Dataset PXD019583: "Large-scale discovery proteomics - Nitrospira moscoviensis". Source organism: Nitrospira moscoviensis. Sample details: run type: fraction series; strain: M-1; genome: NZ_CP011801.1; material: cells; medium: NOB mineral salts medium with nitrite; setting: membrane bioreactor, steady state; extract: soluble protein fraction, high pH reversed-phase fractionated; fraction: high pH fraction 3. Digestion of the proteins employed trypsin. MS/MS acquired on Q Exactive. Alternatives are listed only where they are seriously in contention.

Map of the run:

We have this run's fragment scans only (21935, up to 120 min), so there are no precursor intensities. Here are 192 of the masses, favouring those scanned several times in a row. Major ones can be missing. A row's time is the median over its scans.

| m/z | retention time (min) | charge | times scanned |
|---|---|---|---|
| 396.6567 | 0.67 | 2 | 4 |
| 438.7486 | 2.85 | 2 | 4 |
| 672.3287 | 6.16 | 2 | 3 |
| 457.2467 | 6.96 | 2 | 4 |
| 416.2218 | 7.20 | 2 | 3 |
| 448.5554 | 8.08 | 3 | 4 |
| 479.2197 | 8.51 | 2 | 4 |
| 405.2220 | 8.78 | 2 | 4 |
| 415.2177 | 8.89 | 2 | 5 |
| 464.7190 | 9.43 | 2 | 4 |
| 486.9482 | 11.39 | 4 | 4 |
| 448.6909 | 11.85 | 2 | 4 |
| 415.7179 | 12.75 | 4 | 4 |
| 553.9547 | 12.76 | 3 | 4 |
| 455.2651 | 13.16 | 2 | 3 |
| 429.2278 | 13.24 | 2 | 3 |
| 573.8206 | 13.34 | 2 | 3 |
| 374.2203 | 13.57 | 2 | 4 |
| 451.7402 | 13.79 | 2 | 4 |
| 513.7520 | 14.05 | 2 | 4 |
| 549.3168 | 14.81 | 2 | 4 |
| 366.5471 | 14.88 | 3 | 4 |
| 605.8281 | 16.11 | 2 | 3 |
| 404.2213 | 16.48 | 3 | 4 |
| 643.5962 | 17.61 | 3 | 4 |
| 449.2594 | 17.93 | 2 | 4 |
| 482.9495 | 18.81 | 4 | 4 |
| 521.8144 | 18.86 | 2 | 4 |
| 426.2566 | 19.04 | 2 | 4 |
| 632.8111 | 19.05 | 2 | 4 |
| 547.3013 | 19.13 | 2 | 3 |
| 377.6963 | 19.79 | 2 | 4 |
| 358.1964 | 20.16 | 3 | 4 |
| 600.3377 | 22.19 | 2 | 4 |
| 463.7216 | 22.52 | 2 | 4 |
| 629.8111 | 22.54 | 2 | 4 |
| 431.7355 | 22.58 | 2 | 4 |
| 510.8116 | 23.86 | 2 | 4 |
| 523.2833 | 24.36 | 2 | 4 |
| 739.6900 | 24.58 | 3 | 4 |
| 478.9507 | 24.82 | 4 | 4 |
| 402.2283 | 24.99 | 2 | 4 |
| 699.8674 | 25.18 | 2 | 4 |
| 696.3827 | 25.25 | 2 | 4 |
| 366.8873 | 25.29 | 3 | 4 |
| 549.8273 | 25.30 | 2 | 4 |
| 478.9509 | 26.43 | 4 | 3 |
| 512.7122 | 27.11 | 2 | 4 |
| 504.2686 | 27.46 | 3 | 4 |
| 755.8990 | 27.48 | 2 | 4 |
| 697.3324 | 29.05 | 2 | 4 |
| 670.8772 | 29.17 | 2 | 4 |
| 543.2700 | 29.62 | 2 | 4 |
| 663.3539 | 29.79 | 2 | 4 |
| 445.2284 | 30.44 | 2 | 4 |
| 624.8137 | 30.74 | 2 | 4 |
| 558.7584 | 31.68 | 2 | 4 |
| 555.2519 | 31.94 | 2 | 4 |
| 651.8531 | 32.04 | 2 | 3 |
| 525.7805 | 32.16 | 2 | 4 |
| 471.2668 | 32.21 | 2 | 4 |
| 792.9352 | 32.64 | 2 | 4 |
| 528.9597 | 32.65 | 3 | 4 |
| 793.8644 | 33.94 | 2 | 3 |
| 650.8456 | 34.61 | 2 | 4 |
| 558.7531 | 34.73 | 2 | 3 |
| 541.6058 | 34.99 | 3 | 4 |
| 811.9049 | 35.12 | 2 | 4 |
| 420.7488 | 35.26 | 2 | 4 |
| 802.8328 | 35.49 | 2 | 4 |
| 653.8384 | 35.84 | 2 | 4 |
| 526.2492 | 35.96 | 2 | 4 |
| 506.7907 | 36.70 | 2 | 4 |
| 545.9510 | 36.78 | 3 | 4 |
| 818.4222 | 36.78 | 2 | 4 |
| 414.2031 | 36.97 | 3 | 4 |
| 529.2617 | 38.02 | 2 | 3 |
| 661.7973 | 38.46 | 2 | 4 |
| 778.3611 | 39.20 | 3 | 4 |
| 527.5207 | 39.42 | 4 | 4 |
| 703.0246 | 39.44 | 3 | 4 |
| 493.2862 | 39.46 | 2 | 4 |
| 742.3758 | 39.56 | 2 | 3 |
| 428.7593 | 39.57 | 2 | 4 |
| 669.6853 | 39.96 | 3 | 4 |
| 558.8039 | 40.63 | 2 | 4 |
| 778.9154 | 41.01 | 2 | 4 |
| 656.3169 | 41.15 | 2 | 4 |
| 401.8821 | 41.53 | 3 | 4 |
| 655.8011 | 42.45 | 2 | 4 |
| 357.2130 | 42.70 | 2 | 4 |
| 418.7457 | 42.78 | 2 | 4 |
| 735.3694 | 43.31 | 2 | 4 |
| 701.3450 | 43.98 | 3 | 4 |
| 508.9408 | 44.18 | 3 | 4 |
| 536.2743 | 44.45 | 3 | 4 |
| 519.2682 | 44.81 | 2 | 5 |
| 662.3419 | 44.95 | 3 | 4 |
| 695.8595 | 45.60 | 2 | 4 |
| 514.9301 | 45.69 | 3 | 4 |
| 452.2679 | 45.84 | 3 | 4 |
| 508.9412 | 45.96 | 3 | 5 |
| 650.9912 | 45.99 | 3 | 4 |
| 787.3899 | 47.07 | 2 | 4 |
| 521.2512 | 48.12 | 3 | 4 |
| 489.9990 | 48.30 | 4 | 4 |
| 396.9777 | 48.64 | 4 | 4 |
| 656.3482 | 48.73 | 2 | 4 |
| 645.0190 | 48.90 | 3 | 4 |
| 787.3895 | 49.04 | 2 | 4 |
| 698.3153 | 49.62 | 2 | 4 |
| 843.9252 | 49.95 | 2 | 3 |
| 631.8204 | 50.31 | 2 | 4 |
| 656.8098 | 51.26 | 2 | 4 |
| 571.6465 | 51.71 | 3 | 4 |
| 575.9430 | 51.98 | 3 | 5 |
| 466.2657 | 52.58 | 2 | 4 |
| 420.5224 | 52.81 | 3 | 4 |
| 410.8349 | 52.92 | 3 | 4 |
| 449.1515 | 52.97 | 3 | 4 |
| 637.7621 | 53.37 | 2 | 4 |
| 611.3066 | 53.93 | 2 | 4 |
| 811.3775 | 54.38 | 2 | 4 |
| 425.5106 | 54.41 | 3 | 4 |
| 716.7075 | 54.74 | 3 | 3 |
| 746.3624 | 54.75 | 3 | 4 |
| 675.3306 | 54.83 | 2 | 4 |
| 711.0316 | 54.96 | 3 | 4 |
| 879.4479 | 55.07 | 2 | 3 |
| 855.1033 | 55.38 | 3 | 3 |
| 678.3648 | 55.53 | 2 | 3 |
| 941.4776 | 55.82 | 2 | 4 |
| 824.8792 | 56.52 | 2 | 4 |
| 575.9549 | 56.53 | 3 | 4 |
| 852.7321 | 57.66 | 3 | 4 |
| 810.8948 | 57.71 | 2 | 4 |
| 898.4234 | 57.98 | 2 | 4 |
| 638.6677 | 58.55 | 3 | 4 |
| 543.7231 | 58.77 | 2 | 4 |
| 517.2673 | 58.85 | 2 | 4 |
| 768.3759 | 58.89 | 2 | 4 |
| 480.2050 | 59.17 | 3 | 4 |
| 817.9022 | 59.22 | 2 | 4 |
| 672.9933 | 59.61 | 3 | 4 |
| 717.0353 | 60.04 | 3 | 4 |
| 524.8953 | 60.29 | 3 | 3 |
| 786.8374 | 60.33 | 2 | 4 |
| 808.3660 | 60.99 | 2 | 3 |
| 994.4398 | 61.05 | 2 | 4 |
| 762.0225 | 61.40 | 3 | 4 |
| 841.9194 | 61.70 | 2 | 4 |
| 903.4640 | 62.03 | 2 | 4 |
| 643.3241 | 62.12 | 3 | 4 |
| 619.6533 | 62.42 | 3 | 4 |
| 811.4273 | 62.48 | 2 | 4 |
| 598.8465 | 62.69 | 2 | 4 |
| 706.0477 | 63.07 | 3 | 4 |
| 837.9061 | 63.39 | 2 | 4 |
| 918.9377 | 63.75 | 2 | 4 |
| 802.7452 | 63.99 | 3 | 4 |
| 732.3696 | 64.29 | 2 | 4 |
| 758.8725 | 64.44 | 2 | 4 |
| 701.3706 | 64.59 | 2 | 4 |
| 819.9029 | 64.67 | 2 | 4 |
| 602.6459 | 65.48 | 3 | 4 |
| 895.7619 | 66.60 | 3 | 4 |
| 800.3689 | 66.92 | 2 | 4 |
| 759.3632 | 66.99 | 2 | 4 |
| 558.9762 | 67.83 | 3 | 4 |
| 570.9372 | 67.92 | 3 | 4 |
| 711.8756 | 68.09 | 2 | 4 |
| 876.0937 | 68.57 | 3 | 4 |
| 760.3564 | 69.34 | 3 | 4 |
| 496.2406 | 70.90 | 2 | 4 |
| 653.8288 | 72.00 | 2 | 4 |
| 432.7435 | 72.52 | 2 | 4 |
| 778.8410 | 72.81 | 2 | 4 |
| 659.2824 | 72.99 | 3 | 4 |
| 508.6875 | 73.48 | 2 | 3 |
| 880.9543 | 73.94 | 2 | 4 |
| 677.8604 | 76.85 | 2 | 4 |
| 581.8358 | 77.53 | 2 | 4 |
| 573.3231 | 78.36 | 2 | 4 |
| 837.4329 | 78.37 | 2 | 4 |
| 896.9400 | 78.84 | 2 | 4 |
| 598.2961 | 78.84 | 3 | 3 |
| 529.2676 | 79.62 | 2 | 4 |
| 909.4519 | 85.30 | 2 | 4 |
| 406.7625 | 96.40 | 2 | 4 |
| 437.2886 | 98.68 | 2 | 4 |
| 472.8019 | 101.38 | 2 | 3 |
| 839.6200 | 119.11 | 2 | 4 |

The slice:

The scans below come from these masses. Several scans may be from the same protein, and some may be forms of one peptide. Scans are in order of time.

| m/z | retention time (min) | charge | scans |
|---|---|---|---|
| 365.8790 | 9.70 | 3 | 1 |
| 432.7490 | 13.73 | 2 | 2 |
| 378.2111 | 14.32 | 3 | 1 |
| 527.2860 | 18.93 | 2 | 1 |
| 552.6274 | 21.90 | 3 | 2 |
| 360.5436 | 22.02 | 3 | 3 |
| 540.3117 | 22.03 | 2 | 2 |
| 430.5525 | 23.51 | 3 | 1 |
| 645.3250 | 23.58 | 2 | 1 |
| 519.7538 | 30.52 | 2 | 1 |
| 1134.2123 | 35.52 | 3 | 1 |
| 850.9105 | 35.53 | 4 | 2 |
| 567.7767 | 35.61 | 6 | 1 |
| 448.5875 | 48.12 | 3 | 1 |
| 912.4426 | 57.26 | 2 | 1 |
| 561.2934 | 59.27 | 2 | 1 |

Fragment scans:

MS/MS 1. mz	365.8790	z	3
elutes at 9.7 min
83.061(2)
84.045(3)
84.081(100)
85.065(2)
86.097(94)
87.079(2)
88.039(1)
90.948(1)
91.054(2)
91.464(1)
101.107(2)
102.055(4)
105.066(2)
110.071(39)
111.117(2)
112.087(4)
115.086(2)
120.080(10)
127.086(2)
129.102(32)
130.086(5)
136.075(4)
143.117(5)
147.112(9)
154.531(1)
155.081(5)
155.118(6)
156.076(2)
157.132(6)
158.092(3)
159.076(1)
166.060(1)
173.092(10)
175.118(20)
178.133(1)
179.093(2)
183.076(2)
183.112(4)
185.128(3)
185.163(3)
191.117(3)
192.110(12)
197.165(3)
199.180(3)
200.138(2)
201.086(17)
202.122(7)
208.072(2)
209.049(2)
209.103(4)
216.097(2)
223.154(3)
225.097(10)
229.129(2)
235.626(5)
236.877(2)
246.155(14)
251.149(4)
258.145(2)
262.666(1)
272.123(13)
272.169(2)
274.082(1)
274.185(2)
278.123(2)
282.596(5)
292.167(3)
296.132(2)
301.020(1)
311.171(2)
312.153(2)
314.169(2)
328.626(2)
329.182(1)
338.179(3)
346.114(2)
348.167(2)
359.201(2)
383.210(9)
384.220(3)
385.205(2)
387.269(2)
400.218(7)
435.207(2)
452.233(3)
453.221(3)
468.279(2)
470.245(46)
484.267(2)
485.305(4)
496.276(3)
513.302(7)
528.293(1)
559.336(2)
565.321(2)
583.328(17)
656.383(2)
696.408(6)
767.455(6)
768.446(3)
Possible identities:
  KAEALISHAR | secure
From: Putative RNA-metabolising metallo-beta-lactamase (NITMOv2_0242, A0A0K2G6T0)
Peaks accounted for:
- immonium E-18, 84.045
- immonium K-17, 84.081
- immonium L/I, 86.097
- a1, 101.107
- immonium E, 102.055
- immonium H, 110.071
- immonium R-17, 112.087
- internal AL-28, 157.132
- y1-17, 158.092
- internal AE-28, 173.092
- y1, 175.118
- internal AE-18, 183.076
- b2-17, 183.112
- internal AL, 185.128
- y3^2, 192.110
- b2, 200.138
- internal AE, 201.086
- internal HA, 209.103
- internal SH, 225.097
- y2-17, 229.129
- y4^2, 235.626
- y2, 246.155
- internal AEA, 272.123
- internal SHA-18, 278.123
- y5^2, 292.167
- internal SHA, 296.132
- b3-18, 311.171
- b3-17, 312.153
- internal EAL, 314.169
- b3, 329.182
- internal ISH, 338.179
- y3, 383.210
- internal AEAL, 385.205
- b4, 400.218
- y4-18, 452.233
- y4-17, 453.221
- y4, 470.245
- y9^2, 484.267
- a5, 485.305
- b5-17, 496.276
- b5, 513.302
- y5-18, 565.321
- y5, 583.328
- y6, 696.408
- y7, 767.455

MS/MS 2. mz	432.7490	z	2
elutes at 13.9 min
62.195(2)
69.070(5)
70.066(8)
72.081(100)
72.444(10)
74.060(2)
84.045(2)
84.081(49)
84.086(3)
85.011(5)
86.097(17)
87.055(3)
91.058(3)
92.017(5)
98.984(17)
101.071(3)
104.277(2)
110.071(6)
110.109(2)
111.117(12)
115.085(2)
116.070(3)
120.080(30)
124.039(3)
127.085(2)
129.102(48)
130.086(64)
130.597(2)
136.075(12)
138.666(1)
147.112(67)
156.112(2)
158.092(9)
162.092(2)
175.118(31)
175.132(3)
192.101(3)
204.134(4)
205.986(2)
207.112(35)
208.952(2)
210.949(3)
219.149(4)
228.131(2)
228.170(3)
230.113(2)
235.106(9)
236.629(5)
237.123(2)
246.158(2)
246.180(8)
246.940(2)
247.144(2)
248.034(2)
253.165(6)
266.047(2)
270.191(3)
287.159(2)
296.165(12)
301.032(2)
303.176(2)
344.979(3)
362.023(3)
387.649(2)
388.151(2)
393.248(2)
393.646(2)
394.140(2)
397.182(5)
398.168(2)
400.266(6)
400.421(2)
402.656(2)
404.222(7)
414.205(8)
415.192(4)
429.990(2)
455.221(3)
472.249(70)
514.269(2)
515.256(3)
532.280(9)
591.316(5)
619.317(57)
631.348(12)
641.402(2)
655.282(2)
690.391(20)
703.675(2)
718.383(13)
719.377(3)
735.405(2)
Possible identities:
  IRSDFVK | favoured
From: Cytoskeleton protein RodZ-like C-terminal domain-containing protein (NITMOv2_3687, A0A0K2GGV8), if the peptide is right
Peaks accounted for:
- immonium V, 72.081
- immonium K-17, 84.081
- immonium L/I, 86.097
- immonium F, 120.080
- y1-18, 129.102
- y1-17, 130.086
- y1, 147.112
- internal FV-28, 219.149
- y2-18, 228.170
- b4^2, 236.629
- y2, 246.180
- internal FV, 247.144
- b2-17, 253.165
- b2, 270.191
- y3, 393.248
- b4-17, 455.221
- b4, 472.249
- b5, 619.317
- a6, 690.391
- b6, 718.383

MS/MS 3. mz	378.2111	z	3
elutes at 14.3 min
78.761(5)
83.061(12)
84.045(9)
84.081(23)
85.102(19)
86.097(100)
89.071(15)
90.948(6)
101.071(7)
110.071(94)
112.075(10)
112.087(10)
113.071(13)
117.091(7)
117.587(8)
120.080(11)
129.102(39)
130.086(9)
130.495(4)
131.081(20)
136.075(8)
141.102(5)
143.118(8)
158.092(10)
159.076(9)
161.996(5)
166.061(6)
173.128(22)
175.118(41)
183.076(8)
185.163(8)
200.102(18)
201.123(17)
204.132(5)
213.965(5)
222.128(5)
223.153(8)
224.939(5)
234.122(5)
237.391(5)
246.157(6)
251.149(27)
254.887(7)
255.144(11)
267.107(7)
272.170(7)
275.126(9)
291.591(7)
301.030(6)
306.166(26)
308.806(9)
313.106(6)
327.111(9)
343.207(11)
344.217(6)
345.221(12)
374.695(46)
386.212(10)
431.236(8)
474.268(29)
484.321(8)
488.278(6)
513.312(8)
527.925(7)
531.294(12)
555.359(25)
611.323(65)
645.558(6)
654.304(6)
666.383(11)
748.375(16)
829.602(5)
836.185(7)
Possible identities:
  ASLLHHEVAR | secure
From: Putative Esterase, beta-lactamase family (NITMOv2_0634, A0A0K2G814)
Peaks accounted for:
- immonium E-18, 84.045
- immonium L/I, 86.097
- immonium H, 110.071
- immonium R-17, 112.087
- a2, 131.081
- y1-17, 158.092
- b2, 159.076
- internal SL-28, 173.128
- y1, 175.118
- internal SL, 201.123
- internal LH-28, 223.153
- y2, 246.157
- internal LH, 251.149
- internal HE, 267.107
- internal HH, 275.126
- y5^2, 306.166
- y3, 345.221
- y6^2, 374.695
- y7^2, 431.236
- y4, 474.268
- y9^2, 531.294
- y5, 611.323
- y6, 748.375

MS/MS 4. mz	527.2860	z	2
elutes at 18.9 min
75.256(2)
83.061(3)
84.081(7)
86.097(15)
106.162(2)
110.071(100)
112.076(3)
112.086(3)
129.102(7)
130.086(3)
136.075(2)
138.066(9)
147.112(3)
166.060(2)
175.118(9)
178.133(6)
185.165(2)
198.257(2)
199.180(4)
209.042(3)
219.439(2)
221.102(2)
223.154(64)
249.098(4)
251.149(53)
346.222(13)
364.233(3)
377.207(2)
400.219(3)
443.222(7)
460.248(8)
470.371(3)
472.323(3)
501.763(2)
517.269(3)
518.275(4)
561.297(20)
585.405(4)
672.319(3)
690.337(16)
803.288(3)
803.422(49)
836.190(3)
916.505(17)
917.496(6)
Possible identities:
  HLIETPTSR | secure
From: Putative RNA-metabolising metallo-beta-lactamase (NITMOv2_0242, A0A0K2G6T0)
Peaks accounted for:
- immonium L/I, 86.097
- immonium H, 110.071
- immonium R-17, 112.086
- y1, 175.118
- a2, 223.154
- b2, 251.149
- b3-18, 346.222
- b3, 364.233
- y4-17, 443.222
- y4, 460.248
- precursor-18^2, 518.275
- y5, 561.297
- y6, 690.337
- y7, 803.422
- y8, 916.505

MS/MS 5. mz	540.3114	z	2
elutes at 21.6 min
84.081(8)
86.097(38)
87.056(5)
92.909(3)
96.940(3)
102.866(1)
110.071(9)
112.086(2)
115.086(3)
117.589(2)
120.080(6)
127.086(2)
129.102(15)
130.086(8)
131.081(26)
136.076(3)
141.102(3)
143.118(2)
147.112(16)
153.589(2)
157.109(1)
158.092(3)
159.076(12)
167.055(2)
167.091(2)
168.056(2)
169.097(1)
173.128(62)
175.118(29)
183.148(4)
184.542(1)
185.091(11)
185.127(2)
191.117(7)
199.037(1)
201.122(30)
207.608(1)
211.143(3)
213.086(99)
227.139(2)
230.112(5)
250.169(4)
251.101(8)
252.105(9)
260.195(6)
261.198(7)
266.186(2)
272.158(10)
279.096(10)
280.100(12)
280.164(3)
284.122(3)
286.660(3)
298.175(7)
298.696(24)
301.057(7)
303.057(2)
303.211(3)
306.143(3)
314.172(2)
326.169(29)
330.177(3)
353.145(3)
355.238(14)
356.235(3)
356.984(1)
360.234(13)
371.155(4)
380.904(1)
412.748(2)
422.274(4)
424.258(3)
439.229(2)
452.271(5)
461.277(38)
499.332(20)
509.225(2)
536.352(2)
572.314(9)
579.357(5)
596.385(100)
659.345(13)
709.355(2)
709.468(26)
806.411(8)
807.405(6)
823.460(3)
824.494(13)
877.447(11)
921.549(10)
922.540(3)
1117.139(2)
Possible identities:
  SAPDLPPVKR | secure
From: Cytoskeleton protein RodZ-like C-terminal domain-containing protein (NITMOv2_3687, A0A0K2GGV8)
Peaks accounted for:
- immonium K-17, 84.081
- immonium L/I, 86.097
- immonium R-17, 112.086
- a2, 131.081
- internal AP-28, 141.102
- y1-18, 157.109
- y1-17, 158.092
- b2, 159.076
- internal AP, 169.097
- y1, 175.118
- internal LP-28, 183.148
- internal PD-28, 185.091
- internal LP, 211.143
- internal PD, 213.086
- internal APD, 284.122
- y5^2, 298.696
- y2, 303.211
- internal PDL, 326.169
- b4-18, 353.145
- y6^2, 355.238
- b4, 371.155
- y7^2, 412.748
- internal PPVK, 422.274
- y8-18^2, 452.271
- y8^2, 461.277
- y4, 499.332
- y5-17, 579.357
- y5, 596.385
- y6, 709.468
- y7, 824.494
- y8, 921.549

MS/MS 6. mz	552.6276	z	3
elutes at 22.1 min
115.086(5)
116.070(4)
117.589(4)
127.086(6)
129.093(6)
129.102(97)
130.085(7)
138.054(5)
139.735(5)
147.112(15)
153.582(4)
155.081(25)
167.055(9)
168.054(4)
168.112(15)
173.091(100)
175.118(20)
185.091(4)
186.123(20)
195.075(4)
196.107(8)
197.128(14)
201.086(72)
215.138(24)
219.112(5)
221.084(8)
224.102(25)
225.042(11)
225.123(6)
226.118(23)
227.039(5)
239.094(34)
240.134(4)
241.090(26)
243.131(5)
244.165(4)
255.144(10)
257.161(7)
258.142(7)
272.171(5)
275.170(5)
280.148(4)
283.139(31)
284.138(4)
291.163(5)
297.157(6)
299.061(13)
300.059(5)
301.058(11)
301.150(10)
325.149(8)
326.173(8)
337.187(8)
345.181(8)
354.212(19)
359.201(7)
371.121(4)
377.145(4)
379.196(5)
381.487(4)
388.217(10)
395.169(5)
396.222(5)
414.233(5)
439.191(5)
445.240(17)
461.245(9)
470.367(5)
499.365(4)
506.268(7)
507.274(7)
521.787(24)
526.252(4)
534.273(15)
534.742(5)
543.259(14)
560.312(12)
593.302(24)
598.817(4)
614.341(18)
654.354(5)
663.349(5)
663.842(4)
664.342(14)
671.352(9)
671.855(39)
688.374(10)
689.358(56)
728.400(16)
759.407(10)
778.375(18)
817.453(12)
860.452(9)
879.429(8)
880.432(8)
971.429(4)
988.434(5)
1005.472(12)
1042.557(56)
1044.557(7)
Possible identities:
  AELN[+0.9840]GKPQKPFGPSGK | probable
From: Cytoskeleton protein RodZ-like C-terminal domain-containing protein (NITMOv2_3687, A0A0K2GGV8)
Peaks accounted for:
- y1-18, 129.102
- y1-17, 130.085
- y1, 147.112
- a2, 173.091
- y2-18, 186.123
- b2, 201.086
- y3, 291.163
- internal N[+0.9840]GK, 301.150
- y7^2, 345.181
- internal KPQ, 354.212
- y4, 388.217
- internal LN[+0.9840]GK, 414.233
- y5, 445.240
- y10^2, 521.787
- y12^2, 614.341
- y13-17^2, 663.349
- y7-18, 671.352
- y13^2, 671.855
- y7, 689.358
- y14^2, 728.400
- y8, 817.453
- y10, 1042.557

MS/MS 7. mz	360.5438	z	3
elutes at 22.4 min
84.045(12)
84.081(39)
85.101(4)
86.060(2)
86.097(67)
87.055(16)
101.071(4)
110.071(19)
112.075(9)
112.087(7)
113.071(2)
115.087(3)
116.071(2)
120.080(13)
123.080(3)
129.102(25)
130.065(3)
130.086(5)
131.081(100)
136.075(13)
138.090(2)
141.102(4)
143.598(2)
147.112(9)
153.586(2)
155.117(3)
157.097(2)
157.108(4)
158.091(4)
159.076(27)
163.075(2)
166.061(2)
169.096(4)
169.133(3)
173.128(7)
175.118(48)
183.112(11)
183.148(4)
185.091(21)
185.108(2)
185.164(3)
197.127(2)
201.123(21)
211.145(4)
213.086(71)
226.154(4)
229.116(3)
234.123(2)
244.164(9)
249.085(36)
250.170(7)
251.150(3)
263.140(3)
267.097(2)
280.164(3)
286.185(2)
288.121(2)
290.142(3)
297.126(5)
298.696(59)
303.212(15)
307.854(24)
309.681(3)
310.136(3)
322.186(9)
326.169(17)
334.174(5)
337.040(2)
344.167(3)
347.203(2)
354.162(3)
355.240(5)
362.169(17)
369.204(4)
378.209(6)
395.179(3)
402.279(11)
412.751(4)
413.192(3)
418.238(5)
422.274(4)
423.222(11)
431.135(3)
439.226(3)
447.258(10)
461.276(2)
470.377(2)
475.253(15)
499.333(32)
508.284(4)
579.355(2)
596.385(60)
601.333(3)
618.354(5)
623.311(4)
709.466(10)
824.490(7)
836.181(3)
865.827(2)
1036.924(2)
Same neutral mass as scan 5, at another charge. Recurring here: that scan's y4, y5, y5^2, y6, y6^2, y7, y7^2 and y8^2.
Possible identities:
  SAPDLPPVKR | secure
From: Cytoskeleton protein RodZ-like C-terminal domain-containing protein (NITMOv2_3687, A0A0K2GGV8)
Peaks accounted for:
- immonium K-17, 84.081
- immonium L/I, 86.097
- immonium R-17, 112.087
- a2, 131.081
- internal AP-28, 141.102
- y2-17^2, 143.598
- y1-18, 157.108
- y1-17, 158.091
- b2, 159.076
- internal AP, 169.096
- internal PV-28, 169.133
- y1, 175.118
- internal LP-28, 183.148
- internal PD-28, 185.091
- internal PV, 197.127
- internal DL-28, 201.123
- internal LP, 211.145
- internal PD, 213.086
- internal DL, 229.116
- y4^2, 250.170
- y2-17, 286.185
- y5^2, 298.696
- y2, 303.212
- y8^3, 307.854
- internal PDL, 326.169
- y6^2, 355.240
- y3, 402.279
- y7^2, 412.751
- internal PPVK, 422.274
- internal PDLP, 423.222
- y8^2, 461.276
- y4, 499.333
- y5-17, 579.355
- y5, 596.385
- y6, 709.466
- y7, 824.490

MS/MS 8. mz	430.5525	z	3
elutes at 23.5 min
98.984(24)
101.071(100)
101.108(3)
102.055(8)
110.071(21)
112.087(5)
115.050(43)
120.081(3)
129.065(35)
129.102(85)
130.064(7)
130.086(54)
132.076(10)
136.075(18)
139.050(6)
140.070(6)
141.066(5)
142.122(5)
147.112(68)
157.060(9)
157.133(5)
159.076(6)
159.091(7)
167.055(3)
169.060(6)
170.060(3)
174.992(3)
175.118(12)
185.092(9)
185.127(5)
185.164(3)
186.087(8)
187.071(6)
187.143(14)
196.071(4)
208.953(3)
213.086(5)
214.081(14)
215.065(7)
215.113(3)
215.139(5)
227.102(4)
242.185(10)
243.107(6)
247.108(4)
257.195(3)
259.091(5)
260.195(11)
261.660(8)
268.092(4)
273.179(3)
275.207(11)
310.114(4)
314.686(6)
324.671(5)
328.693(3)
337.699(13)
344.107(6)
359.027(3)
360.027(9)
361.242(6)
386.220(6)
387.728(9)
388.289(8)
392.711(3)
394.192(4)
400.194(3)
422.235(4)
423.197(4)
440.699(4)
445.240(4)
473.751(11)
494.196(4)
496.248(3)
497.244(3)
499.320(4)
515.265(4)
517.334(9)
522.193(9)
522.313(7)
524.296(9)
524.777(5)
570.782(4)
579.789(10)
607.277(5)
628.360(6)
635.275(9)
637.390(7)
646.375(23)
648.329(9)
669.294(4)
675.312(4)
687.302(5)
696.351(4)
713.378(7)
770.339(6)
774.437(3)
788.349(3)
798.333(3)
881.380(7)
Possible identities:
  GGQTGDHLYTIK | secure
From: Chaperone protein DnaJ (dnaJ, A0A0K2GD60)
Peaks accounted for:
- immonium Q, 101.071
- immonium K, 101.108
- immonium H, 110.071
- b2, 115.050
- y1-18, 129.102
- y1-17, 130.086
- immonium Y, 136.075
- y1, 147.112
- a3, 215.113
- y2-18, 242.185
- b3, 243.107
- y2, 260.195
- internal GDH, 310.114
- y3, 361.242
- y6^2, 387.728
- internal GDHL, 423.197
- y7^2, 445.240
- y8^2, 473.751
- y9-18^2, 515.265
- y10-17^2, 579.789
- y5, 637.390

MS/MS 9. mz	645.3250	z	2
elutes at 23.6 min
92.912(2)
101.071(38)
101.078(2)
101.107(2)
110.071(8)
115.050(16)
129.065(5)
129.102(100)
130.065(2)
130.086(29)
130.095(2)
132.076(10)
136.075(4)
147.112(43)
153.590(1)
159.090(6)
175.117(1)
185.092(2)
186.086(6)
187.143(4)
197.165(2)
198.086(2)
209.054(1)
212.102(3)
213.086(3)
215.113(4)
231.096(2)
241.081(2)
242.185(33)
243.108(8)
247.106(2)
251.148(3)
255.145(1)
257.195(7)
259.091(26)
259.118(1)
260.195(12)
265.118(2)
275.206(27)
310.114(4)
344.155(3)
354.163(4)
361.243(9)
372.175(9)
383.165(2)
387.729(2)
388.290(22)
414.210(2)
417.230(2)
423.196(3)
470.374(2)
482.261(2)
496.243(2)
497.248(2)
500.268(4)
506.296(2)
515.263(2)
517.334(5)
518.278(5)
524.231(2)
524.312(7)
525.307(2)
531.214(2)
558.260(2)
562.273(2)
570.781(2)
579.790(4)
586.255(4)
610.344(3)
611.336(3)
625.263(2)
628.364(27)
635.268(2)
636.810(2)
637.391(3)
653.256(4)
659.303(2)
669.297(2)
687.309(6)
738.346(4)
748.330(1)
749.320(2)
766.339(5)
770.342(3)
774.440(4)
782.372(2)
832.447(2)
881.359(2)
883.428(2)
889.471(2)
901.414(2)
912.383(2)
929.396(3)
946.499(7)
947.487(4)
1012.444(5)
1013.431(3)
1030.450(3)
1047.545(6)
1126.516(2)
The same neutral mass as scan 8, in a different charge state and at about the same time. Recurring here: that scan's b2, b3, y1, y2, y3, y5 and y6^2.
Possible identities:
  GGQTGDHLYTIK | secure
From: Chaperone protein DnaJ (dnaJ, A0A0K2GD60)
Peaks accounted for:
- immonium Q, 101.071
- immonium K, 101.107
- immonium H, 110.071
- b2, 115.050
- y1-18, 129.102
- y1-17, 130.086
- immonium Y, 136.075
- y1, 147.112
- a3, 215.113
- y2-18, 242.185
- b3, 243.108
- y2, 260.195
- internal GDH, 310.114
- b4, 344.155
- y3, 361.243
- b5-18, 383.165
- y6^2, 387.729
- internal HLY, 414.210
- internal GDHL, 423.196
- y4-18, 506.296
- y9-18^2, 515.263
- y4, 524.312
- y10-17^2, 579.790
- a7, 625.263
- precursor-17^2, 636.810
- y5, 637.391
- b7, 653.256
- a8, 738.346
- b8-18, 748.330
- b8-17, 749.320
- b8, 766.339
- y6, 774.440
- y7, 889.471
- a9, 901.414
- b9-17, 912.383
- b9, 929.396
- y8, 946.499
- b10-18, 1012.444
- b10-17, 1013.431
- b10, 1030.450
- y9, 1047.545
- b11-17, 1126.516

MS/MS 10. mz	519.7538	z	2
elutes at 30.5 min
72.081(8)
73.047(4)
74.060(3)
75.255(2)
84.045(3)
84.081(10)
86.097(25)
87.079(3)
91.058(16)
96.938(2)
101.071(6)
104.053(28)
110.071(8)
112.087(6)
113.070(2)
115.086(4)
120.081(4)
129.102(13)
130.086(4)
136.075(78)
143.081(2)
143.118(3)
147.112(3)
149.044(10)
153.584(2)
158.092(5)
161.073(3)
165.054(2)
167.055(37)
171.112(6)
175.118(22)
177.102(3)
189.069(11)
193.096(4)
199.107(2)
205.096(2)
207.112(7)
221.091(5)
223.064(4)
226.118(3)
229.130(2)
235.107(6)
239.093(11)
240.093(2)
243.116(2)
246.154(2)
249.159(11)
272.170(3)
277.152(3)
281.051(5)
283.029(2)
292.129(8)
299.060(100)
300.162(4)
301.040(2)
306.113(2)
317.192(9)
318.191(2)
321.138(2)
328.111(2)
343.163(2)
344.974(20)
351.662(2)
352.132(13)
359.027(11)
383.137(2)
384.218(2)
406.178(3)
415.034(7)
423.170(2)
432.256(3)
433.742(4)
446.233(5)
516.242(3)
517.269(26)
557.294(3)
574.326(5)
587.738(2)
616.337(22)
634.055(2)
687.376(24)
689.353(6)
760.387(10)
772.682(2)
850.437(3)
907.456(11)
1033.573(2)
Possible identities:
  MGYAVAEAAR | secure
From: Coenzyme A biosynthesis bifunctional protein CoaBC (coaBC, A0A0K2GCB7)
Peaks accounted for:
- immonium V, 72.081
- immonium E-18, 84.045
- immonium M, 104.053
- immonium R-17, 112.087
- immonium Y, 136.075
- y1-17, 158.092
- a2, 161.073
- y1, 175.118
- b2, 189.069
- y2-17, 229.130
- y2, 246.154
- internal GYA, 292.129
- y3-17, 300.162
- y3, 317.192
- b3, 352.132
- b4, 423.170
- y4, 446.233
- y5, 517.269
- y6, 616.337
- y7, 687.376
- y8, 850.437
- y9, 907.456

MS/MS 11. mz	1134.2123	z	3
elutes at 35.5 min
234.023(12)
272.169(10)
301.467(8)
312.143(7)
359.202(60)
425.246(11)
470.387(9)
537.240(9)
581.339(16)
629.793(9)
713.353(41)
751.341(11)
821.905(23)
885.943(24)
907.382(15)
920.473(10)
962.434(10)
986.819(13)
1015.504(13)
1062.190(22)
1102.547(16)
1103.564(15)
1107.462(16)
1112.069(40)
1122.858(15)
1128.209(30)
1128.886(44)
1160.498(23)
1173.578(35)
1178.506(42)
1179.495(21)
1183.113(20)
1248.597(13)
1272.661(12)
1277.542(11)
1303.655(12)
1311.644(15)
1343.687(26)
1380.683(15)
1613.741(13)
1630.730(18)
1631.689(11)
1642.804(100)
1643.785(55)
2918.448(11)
Possible identities:
  ESPEGAAHQEAAPAAGGVKPSDAVASSSKPAADSPR | probable
From: Cytoskeleton protein RodZ-like C-terminal domain-containing protein (NITMOv2_3687, A0A0K2GGV8)
Peaks accounted for:
- y2, 272.169
- y3, 359.202
- y7, 713.353
- y17^2, 821.905
- y18^2, 885.943
- b9, 907.382
- y10, 1015.504
- y34^3, 1062.190
- y11, 1102.547
- y24-17^2, 1103.564
- b11, 1107.462
- y24^2, 1112.069
- precursor-18^3, 1128.209
- b12-18, 1160.498
- y12, 1173.578
- b12, 1178.506
- y26^2, 1183.113
- y13, 1272.661
- y28^2, 1311.644
- y14, 1343.687
- b35^2, 1613.741
- b18, 1630.730
- y17, 1642.804

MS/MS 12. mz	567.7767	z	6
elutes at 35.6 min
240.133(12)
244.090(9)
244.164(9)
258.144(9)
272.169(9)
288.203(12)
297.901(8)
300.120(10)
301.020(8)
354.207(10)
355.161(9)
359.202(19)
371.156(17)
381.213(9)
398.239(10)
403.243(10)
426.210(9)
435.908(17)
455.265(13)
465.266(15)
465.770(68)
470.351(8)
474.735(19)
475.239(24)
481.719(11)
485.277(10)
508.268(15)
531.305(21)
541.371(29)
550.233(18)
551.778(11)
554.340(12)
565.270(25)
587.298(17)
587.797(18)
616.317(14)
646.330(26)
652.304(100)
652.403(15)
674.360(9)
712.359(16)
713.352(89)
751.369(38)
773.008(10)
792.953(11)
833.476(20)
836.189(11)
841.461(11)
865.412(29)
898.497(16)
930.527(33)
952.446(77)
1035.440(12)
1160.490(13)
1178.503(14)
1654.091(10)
Possible identities:
  ESPEGAAHQEAAPAAGGVKPSDAVASSSKPAADSPR isolated at M+1 | probable
From: Cytoskeleton protein RodZ-like C-terminal domain-containing protein (NITMOv2_3687, A0A0K2GGV8)
Peaks accounted for:
- y2, 272.169
- y3, 359.202
- y10^2, 508.268
- y11^2, 551.778
- y12^2, 587.298
- y12^2 iso1, 587.797
- y6, 616.317
- y7, 713.352
- y8, 841.461
- b12-18, 1160.490
- b12, 1178.503

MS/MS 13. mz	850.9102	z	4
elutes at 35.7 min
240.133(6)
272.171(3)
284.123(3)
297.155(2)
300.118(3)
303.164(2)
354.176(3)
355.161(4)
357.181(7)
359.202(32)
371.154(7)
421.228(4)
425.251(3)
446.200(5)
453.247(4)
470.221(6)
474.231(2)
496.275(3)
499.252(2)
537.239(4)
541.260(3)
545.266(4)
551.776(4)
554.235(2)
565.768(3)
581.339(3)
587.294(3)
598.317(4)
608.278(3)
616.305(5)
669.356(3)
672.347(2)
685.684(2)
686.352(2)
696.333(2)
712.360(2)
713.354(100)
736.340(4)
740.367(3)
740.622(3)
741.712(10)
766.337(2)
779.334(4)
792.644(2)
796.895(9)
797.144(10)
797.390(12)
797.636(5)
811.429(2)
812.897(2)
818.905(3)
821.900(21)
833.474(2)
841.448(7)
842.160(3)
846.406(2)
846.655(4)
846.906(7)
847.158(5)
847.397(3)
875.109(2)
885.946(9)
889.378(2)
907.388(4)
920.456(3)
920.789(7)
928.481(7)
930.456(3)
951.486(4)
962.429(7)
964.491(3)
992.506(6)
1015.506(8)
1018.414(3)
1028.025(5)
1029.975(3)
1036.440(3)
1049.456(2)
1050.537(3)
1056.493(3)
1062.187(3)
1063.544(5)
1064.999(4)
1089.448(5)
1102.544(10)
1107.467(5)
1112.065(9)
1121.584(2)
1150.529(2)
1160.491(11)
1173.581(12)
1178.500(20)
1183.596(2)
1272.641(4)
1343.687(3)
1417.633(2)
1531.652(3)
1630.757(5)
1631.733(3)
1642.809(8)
The same neutral mass as scan 11, at another charge and at about the same time. The peaks in common include that scan's y12, y13, y14, y17, y17^2, y18^2, y24^2 and y34^3.
Possible identities:
  ESPEGAAHQEAAPAAGGVKPSDAVASSSKPAADSPR | secure
From: Cytoskeleton protein RodZ-like C-terminal domain-containing protein (NITMOv2_3687, A0A0K2GGV8)
Peaks accounted for:
- internal AAP, 240.133
- y2, 272.171
- internal PEG, 284.123
- internal PAAG, 297.155
- internal PSD, 300.118
- internal SSK, 303.164
- internal PAAGG, 354.176
- internal PEGA, 355.161
- y7^2, 357.181
- y3, 359.202
- internal SPEG, 371.154
- y8^2, 421.228
- internal PAAGGV, 453.247
- internal PSDAV, 470.221
- y4, 474.231
- y10-18^2, 499.252
- internal PSDAVA, 541.260
- y5, 545.266
- y11^2, 551.776
- b11^2, 554.235
- y12^2, 587.294
- y6, 616.305
- y14^2, 672.347
- y22^3, 685.684
- y7-17, 696.333
- y7, 713.354
- y24^3, 741.712
- b17^2, 766.337
- b8, 779.334
- y34^4, 796.895
- y34^4 iso1, 797.144
- y34^4 iso2, 797.390
- y34^4 iso3, 797.636
- y17-18^2, 812.897
- y17^2, 821.900
- y8, 841.448
- precursor-18^4, 846.406
- precursor-17^4, 846.655
- precursor-17^4 iso1, 846.906
- precursor-17^4 iso2, 847.158
- y18^2, 885.946
- b9-18, 889.378
- b9, 907.388
- y29^3, 920.456
- y29^3 iso1, 920.789
- y9, 928.481
- y21^2, 992.506
- y10, 1015.506
- b10-18, 1018.414
- y22^2, 1028.025
- b10, 1036.440
- b23-17^2, 1056.493
- y34^3, 1062.187
- y23^2, 1063.544
- b23^2, 1064.999
- b11-18, 1089.448
- y11, 1102.544
- b11, 1107.467
- y24^2, 1112.065
- b12-18, 1160.491
- y12, 1173.581
- b12, 1178.500
- y13, 1272.641
- y14, 1343.687
- b15, 1417.633
- b17, 1531.652
- b18, 1630.757
- y17, 1642.809

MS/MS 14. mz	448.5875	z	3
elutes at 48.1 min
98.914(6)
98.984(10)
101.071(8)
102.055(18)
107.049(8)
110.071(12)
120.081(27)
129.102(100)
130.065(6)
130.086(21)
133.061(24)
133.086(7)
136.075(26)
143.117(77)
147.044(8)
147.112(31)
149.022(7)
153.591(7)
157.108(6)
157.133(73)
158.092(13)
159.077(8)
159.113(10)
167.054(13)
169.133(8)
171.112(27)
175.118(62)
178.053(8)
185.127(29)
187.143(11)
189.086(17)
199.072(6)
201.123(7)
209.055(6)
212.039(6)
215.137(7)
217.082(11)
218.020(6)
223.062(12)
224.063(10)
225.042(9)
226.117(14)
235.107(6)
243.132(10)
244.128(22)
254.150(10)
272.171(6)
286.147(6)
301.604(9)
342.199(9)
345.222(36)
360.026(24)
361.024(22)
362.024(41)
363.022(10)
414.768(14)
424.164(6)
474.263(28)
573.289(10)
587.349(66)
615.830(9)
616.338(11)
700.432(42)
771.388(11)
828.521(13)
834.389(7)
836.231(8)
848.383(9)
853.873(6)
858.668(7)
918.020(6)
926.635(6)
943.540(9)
Possible identities:
  LASEDKILEAVR | secure
From: Coenzyme A biosynthesis bifunctional protein CoaBC (coaBC, A0A0K2GCB7)
Peaks accounted for:
- immonium E, 102.055
- y1-18, 157.108
- a2, 157.133
- y1-17, 158.092
- y1, 175.118
- b2, 185.127
- b3-18, 254.150
- y3, 345.222
- y7^2, 414.768
- y4, 474.263
- y5, 587.349
- y11^2, 615.830
- y6, 700.432
- y7, 828.521
- y8, 943.540

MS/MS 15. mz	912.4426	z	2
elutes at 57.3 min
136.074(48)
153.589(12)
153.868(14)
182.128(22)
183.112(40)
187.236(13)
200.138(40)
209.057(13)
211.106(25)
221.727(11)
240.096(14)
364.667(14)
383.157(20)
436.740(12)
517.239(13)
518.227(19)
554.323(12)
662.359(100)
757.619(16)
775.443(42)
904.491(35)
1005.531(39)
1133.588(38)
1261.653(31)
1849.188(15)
Possible identities:
  QVDGYQQTELPYQVR | probable
From: Segregation and condensation protein A (scpA, A0A0K2GAZ7)
Peaks accounted for:
- immonium Y, 136.074
- a2, 200.138
- b2-17, 211.106
- b4-17, 383.157
- y5, 662.359
- y6, 775.443
- y7, 904.491
- y8, 1005.531
- y9, 1133.588
- y10, 1261.653

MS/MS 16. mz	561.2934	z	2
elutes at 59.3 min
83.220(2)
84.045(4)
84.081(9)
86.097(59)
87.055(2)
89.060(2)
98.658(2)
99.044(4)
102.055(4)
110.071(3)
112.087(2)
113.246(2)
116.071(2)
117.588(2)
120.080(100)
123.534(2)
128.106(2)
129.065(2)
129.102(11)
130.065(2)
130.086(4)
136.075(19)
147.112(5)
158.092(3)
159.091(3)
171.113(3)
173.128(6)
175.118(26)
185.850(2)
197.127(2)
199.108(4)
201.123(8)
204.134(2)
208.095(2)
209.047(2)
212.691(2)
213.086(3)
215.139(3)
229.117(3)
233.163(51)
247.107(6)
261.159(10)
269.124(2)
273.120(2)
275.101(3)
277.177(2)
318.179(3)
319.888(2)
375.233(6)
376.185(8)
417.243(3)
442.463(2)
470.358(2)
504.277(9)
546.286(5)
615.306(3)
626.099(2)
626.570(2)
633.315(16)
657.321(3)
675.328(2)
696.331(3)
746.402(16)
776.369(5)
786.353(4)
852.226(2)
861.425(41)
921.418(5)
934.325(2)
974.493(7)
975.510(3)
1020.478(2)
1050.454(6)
Possible identities:
  FLDIEETVR | secure
From: Orotidine 5'-phosphate decarboxylase (pyrF, A0A0K2GJ42)
Peaks accounted for:
- immonium E-18, 84.045
- immonium L/I, 86.097
- immonium E, 102.055
- immonium R-17, 112.087
- immonium F, 120.080
- y1-17, 158.092
- internal TV-28, 173.128
- y1, 175.118
- internal TV, 201.123
- internal LD, 229.117
- a2, 233.163
- b2, 261.159
- y3, 375.233
- b3, 376.185
- y4, 504.277
- y5-18, 615.306
- y5, 633.315
- y6, 746.402
- y7, 861.425

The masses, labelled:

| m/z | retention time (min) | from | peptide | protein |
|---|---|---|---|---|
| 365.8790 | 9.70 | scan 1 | KAEALISHAR | Putative RNA-metabolising metallo-beta-lactamase (A0A0K2G6T0) |
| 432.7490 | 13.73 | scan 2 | IRSDFVK (uncertain) | Cytoskeleton protein RodZ-like C-terminal domain-containing protein (A0A0K2GGV8), if the peptide is right |
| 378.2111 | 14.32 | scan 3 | ASLLHHEVAR | Putative Esterase, beta-lactamase family (A0A0K2G814) |
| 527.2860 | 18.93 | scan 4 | HLIETPTSR | Putative RNA-metabolising metallo-beta-lactamase (A0A0K2G6T0) |
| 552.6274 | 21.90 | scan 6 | AELN[+0.9840]GKPQKPFGPSGK | Cytoskeleton protein RodZ-like C-terminal domain-containing protein (A0A0K2GGV8) |
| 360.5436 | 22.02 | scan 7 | SAPDLPPVKR | Cytoskeleton protein RodZ-like C-terminal domain-containing protein (A0A0K2GGV8) |
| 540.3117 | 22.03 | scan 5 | SAPDLPPVKR | Cytoskeleton protein RodZ-like C-terminal domain-containing protein (A0A0K2GGV8) |
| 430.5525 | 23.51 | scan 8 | GGQTGDHLYTIK | dnaJ |
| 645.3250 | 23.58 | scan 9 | GGQTGDHLYTIK | dnaJ |
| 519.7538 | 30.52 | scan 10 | MGYAVAEAAR | coaBC |
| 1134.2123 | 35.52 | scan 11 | ESPEGAAHQEAAPAAGGVKPSDAVASSSKPAADSPR | Cytoskeleton protein RodZ-like C-terminal domain-containing protein (A0A0K2GGV8) |
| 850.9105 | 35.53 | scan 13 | ESPEGAAHQEAAPAAGGVKPSDAVASSSKPAADSPR | Cytoskeleton protein RodZ-like C-terminal domain-containing protein (A0A0K2GGV8) |
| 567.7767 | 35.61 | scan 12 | ESPEGAAHQEAAPAAGGVKPSDAVASSSKPAADSPR isolated at M+1 | Cytoskeleton protein RodZ-like C-terminal domain-containing protein (A0A0K2GGV8) |
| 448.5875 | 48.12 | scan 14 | LASEDKILEAVR | coaBC |
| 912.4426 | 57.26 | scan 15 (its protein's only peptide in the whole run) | QVDGYQQTELPYQVR | scpA (rests on one peptide) |
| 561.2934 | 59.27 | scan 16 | FLDIEETVR | pyrF |

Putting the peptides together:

- Scans 1 and 4: 2 peptides of Putative RNA-metabolising metallo-beta-lactamase (NITMOv2_0242, A0A0K2G6T0). These scans cover residues 17-25 and 229-238 of its 465 residues.
- Scans 5, 6, 7, 11, 12 and 13: 3 peptides of Cytoskeleton protein RodZ-like C-terminal domain-containing protein (NITMOv2_3687, A0A0K2GGV8). These scans cover residues 133-142, 149-184 and 281-296 of its 305 residues. Scan 2 may belong here too.
- Scans 10 and 14: 2 peptides of Coenzyme A biosynthesis bifunctional protein CoaBC (coaBC, A0A0K2GCB7). These scans cover residues 172-183 and 222-231 of its 417 residues.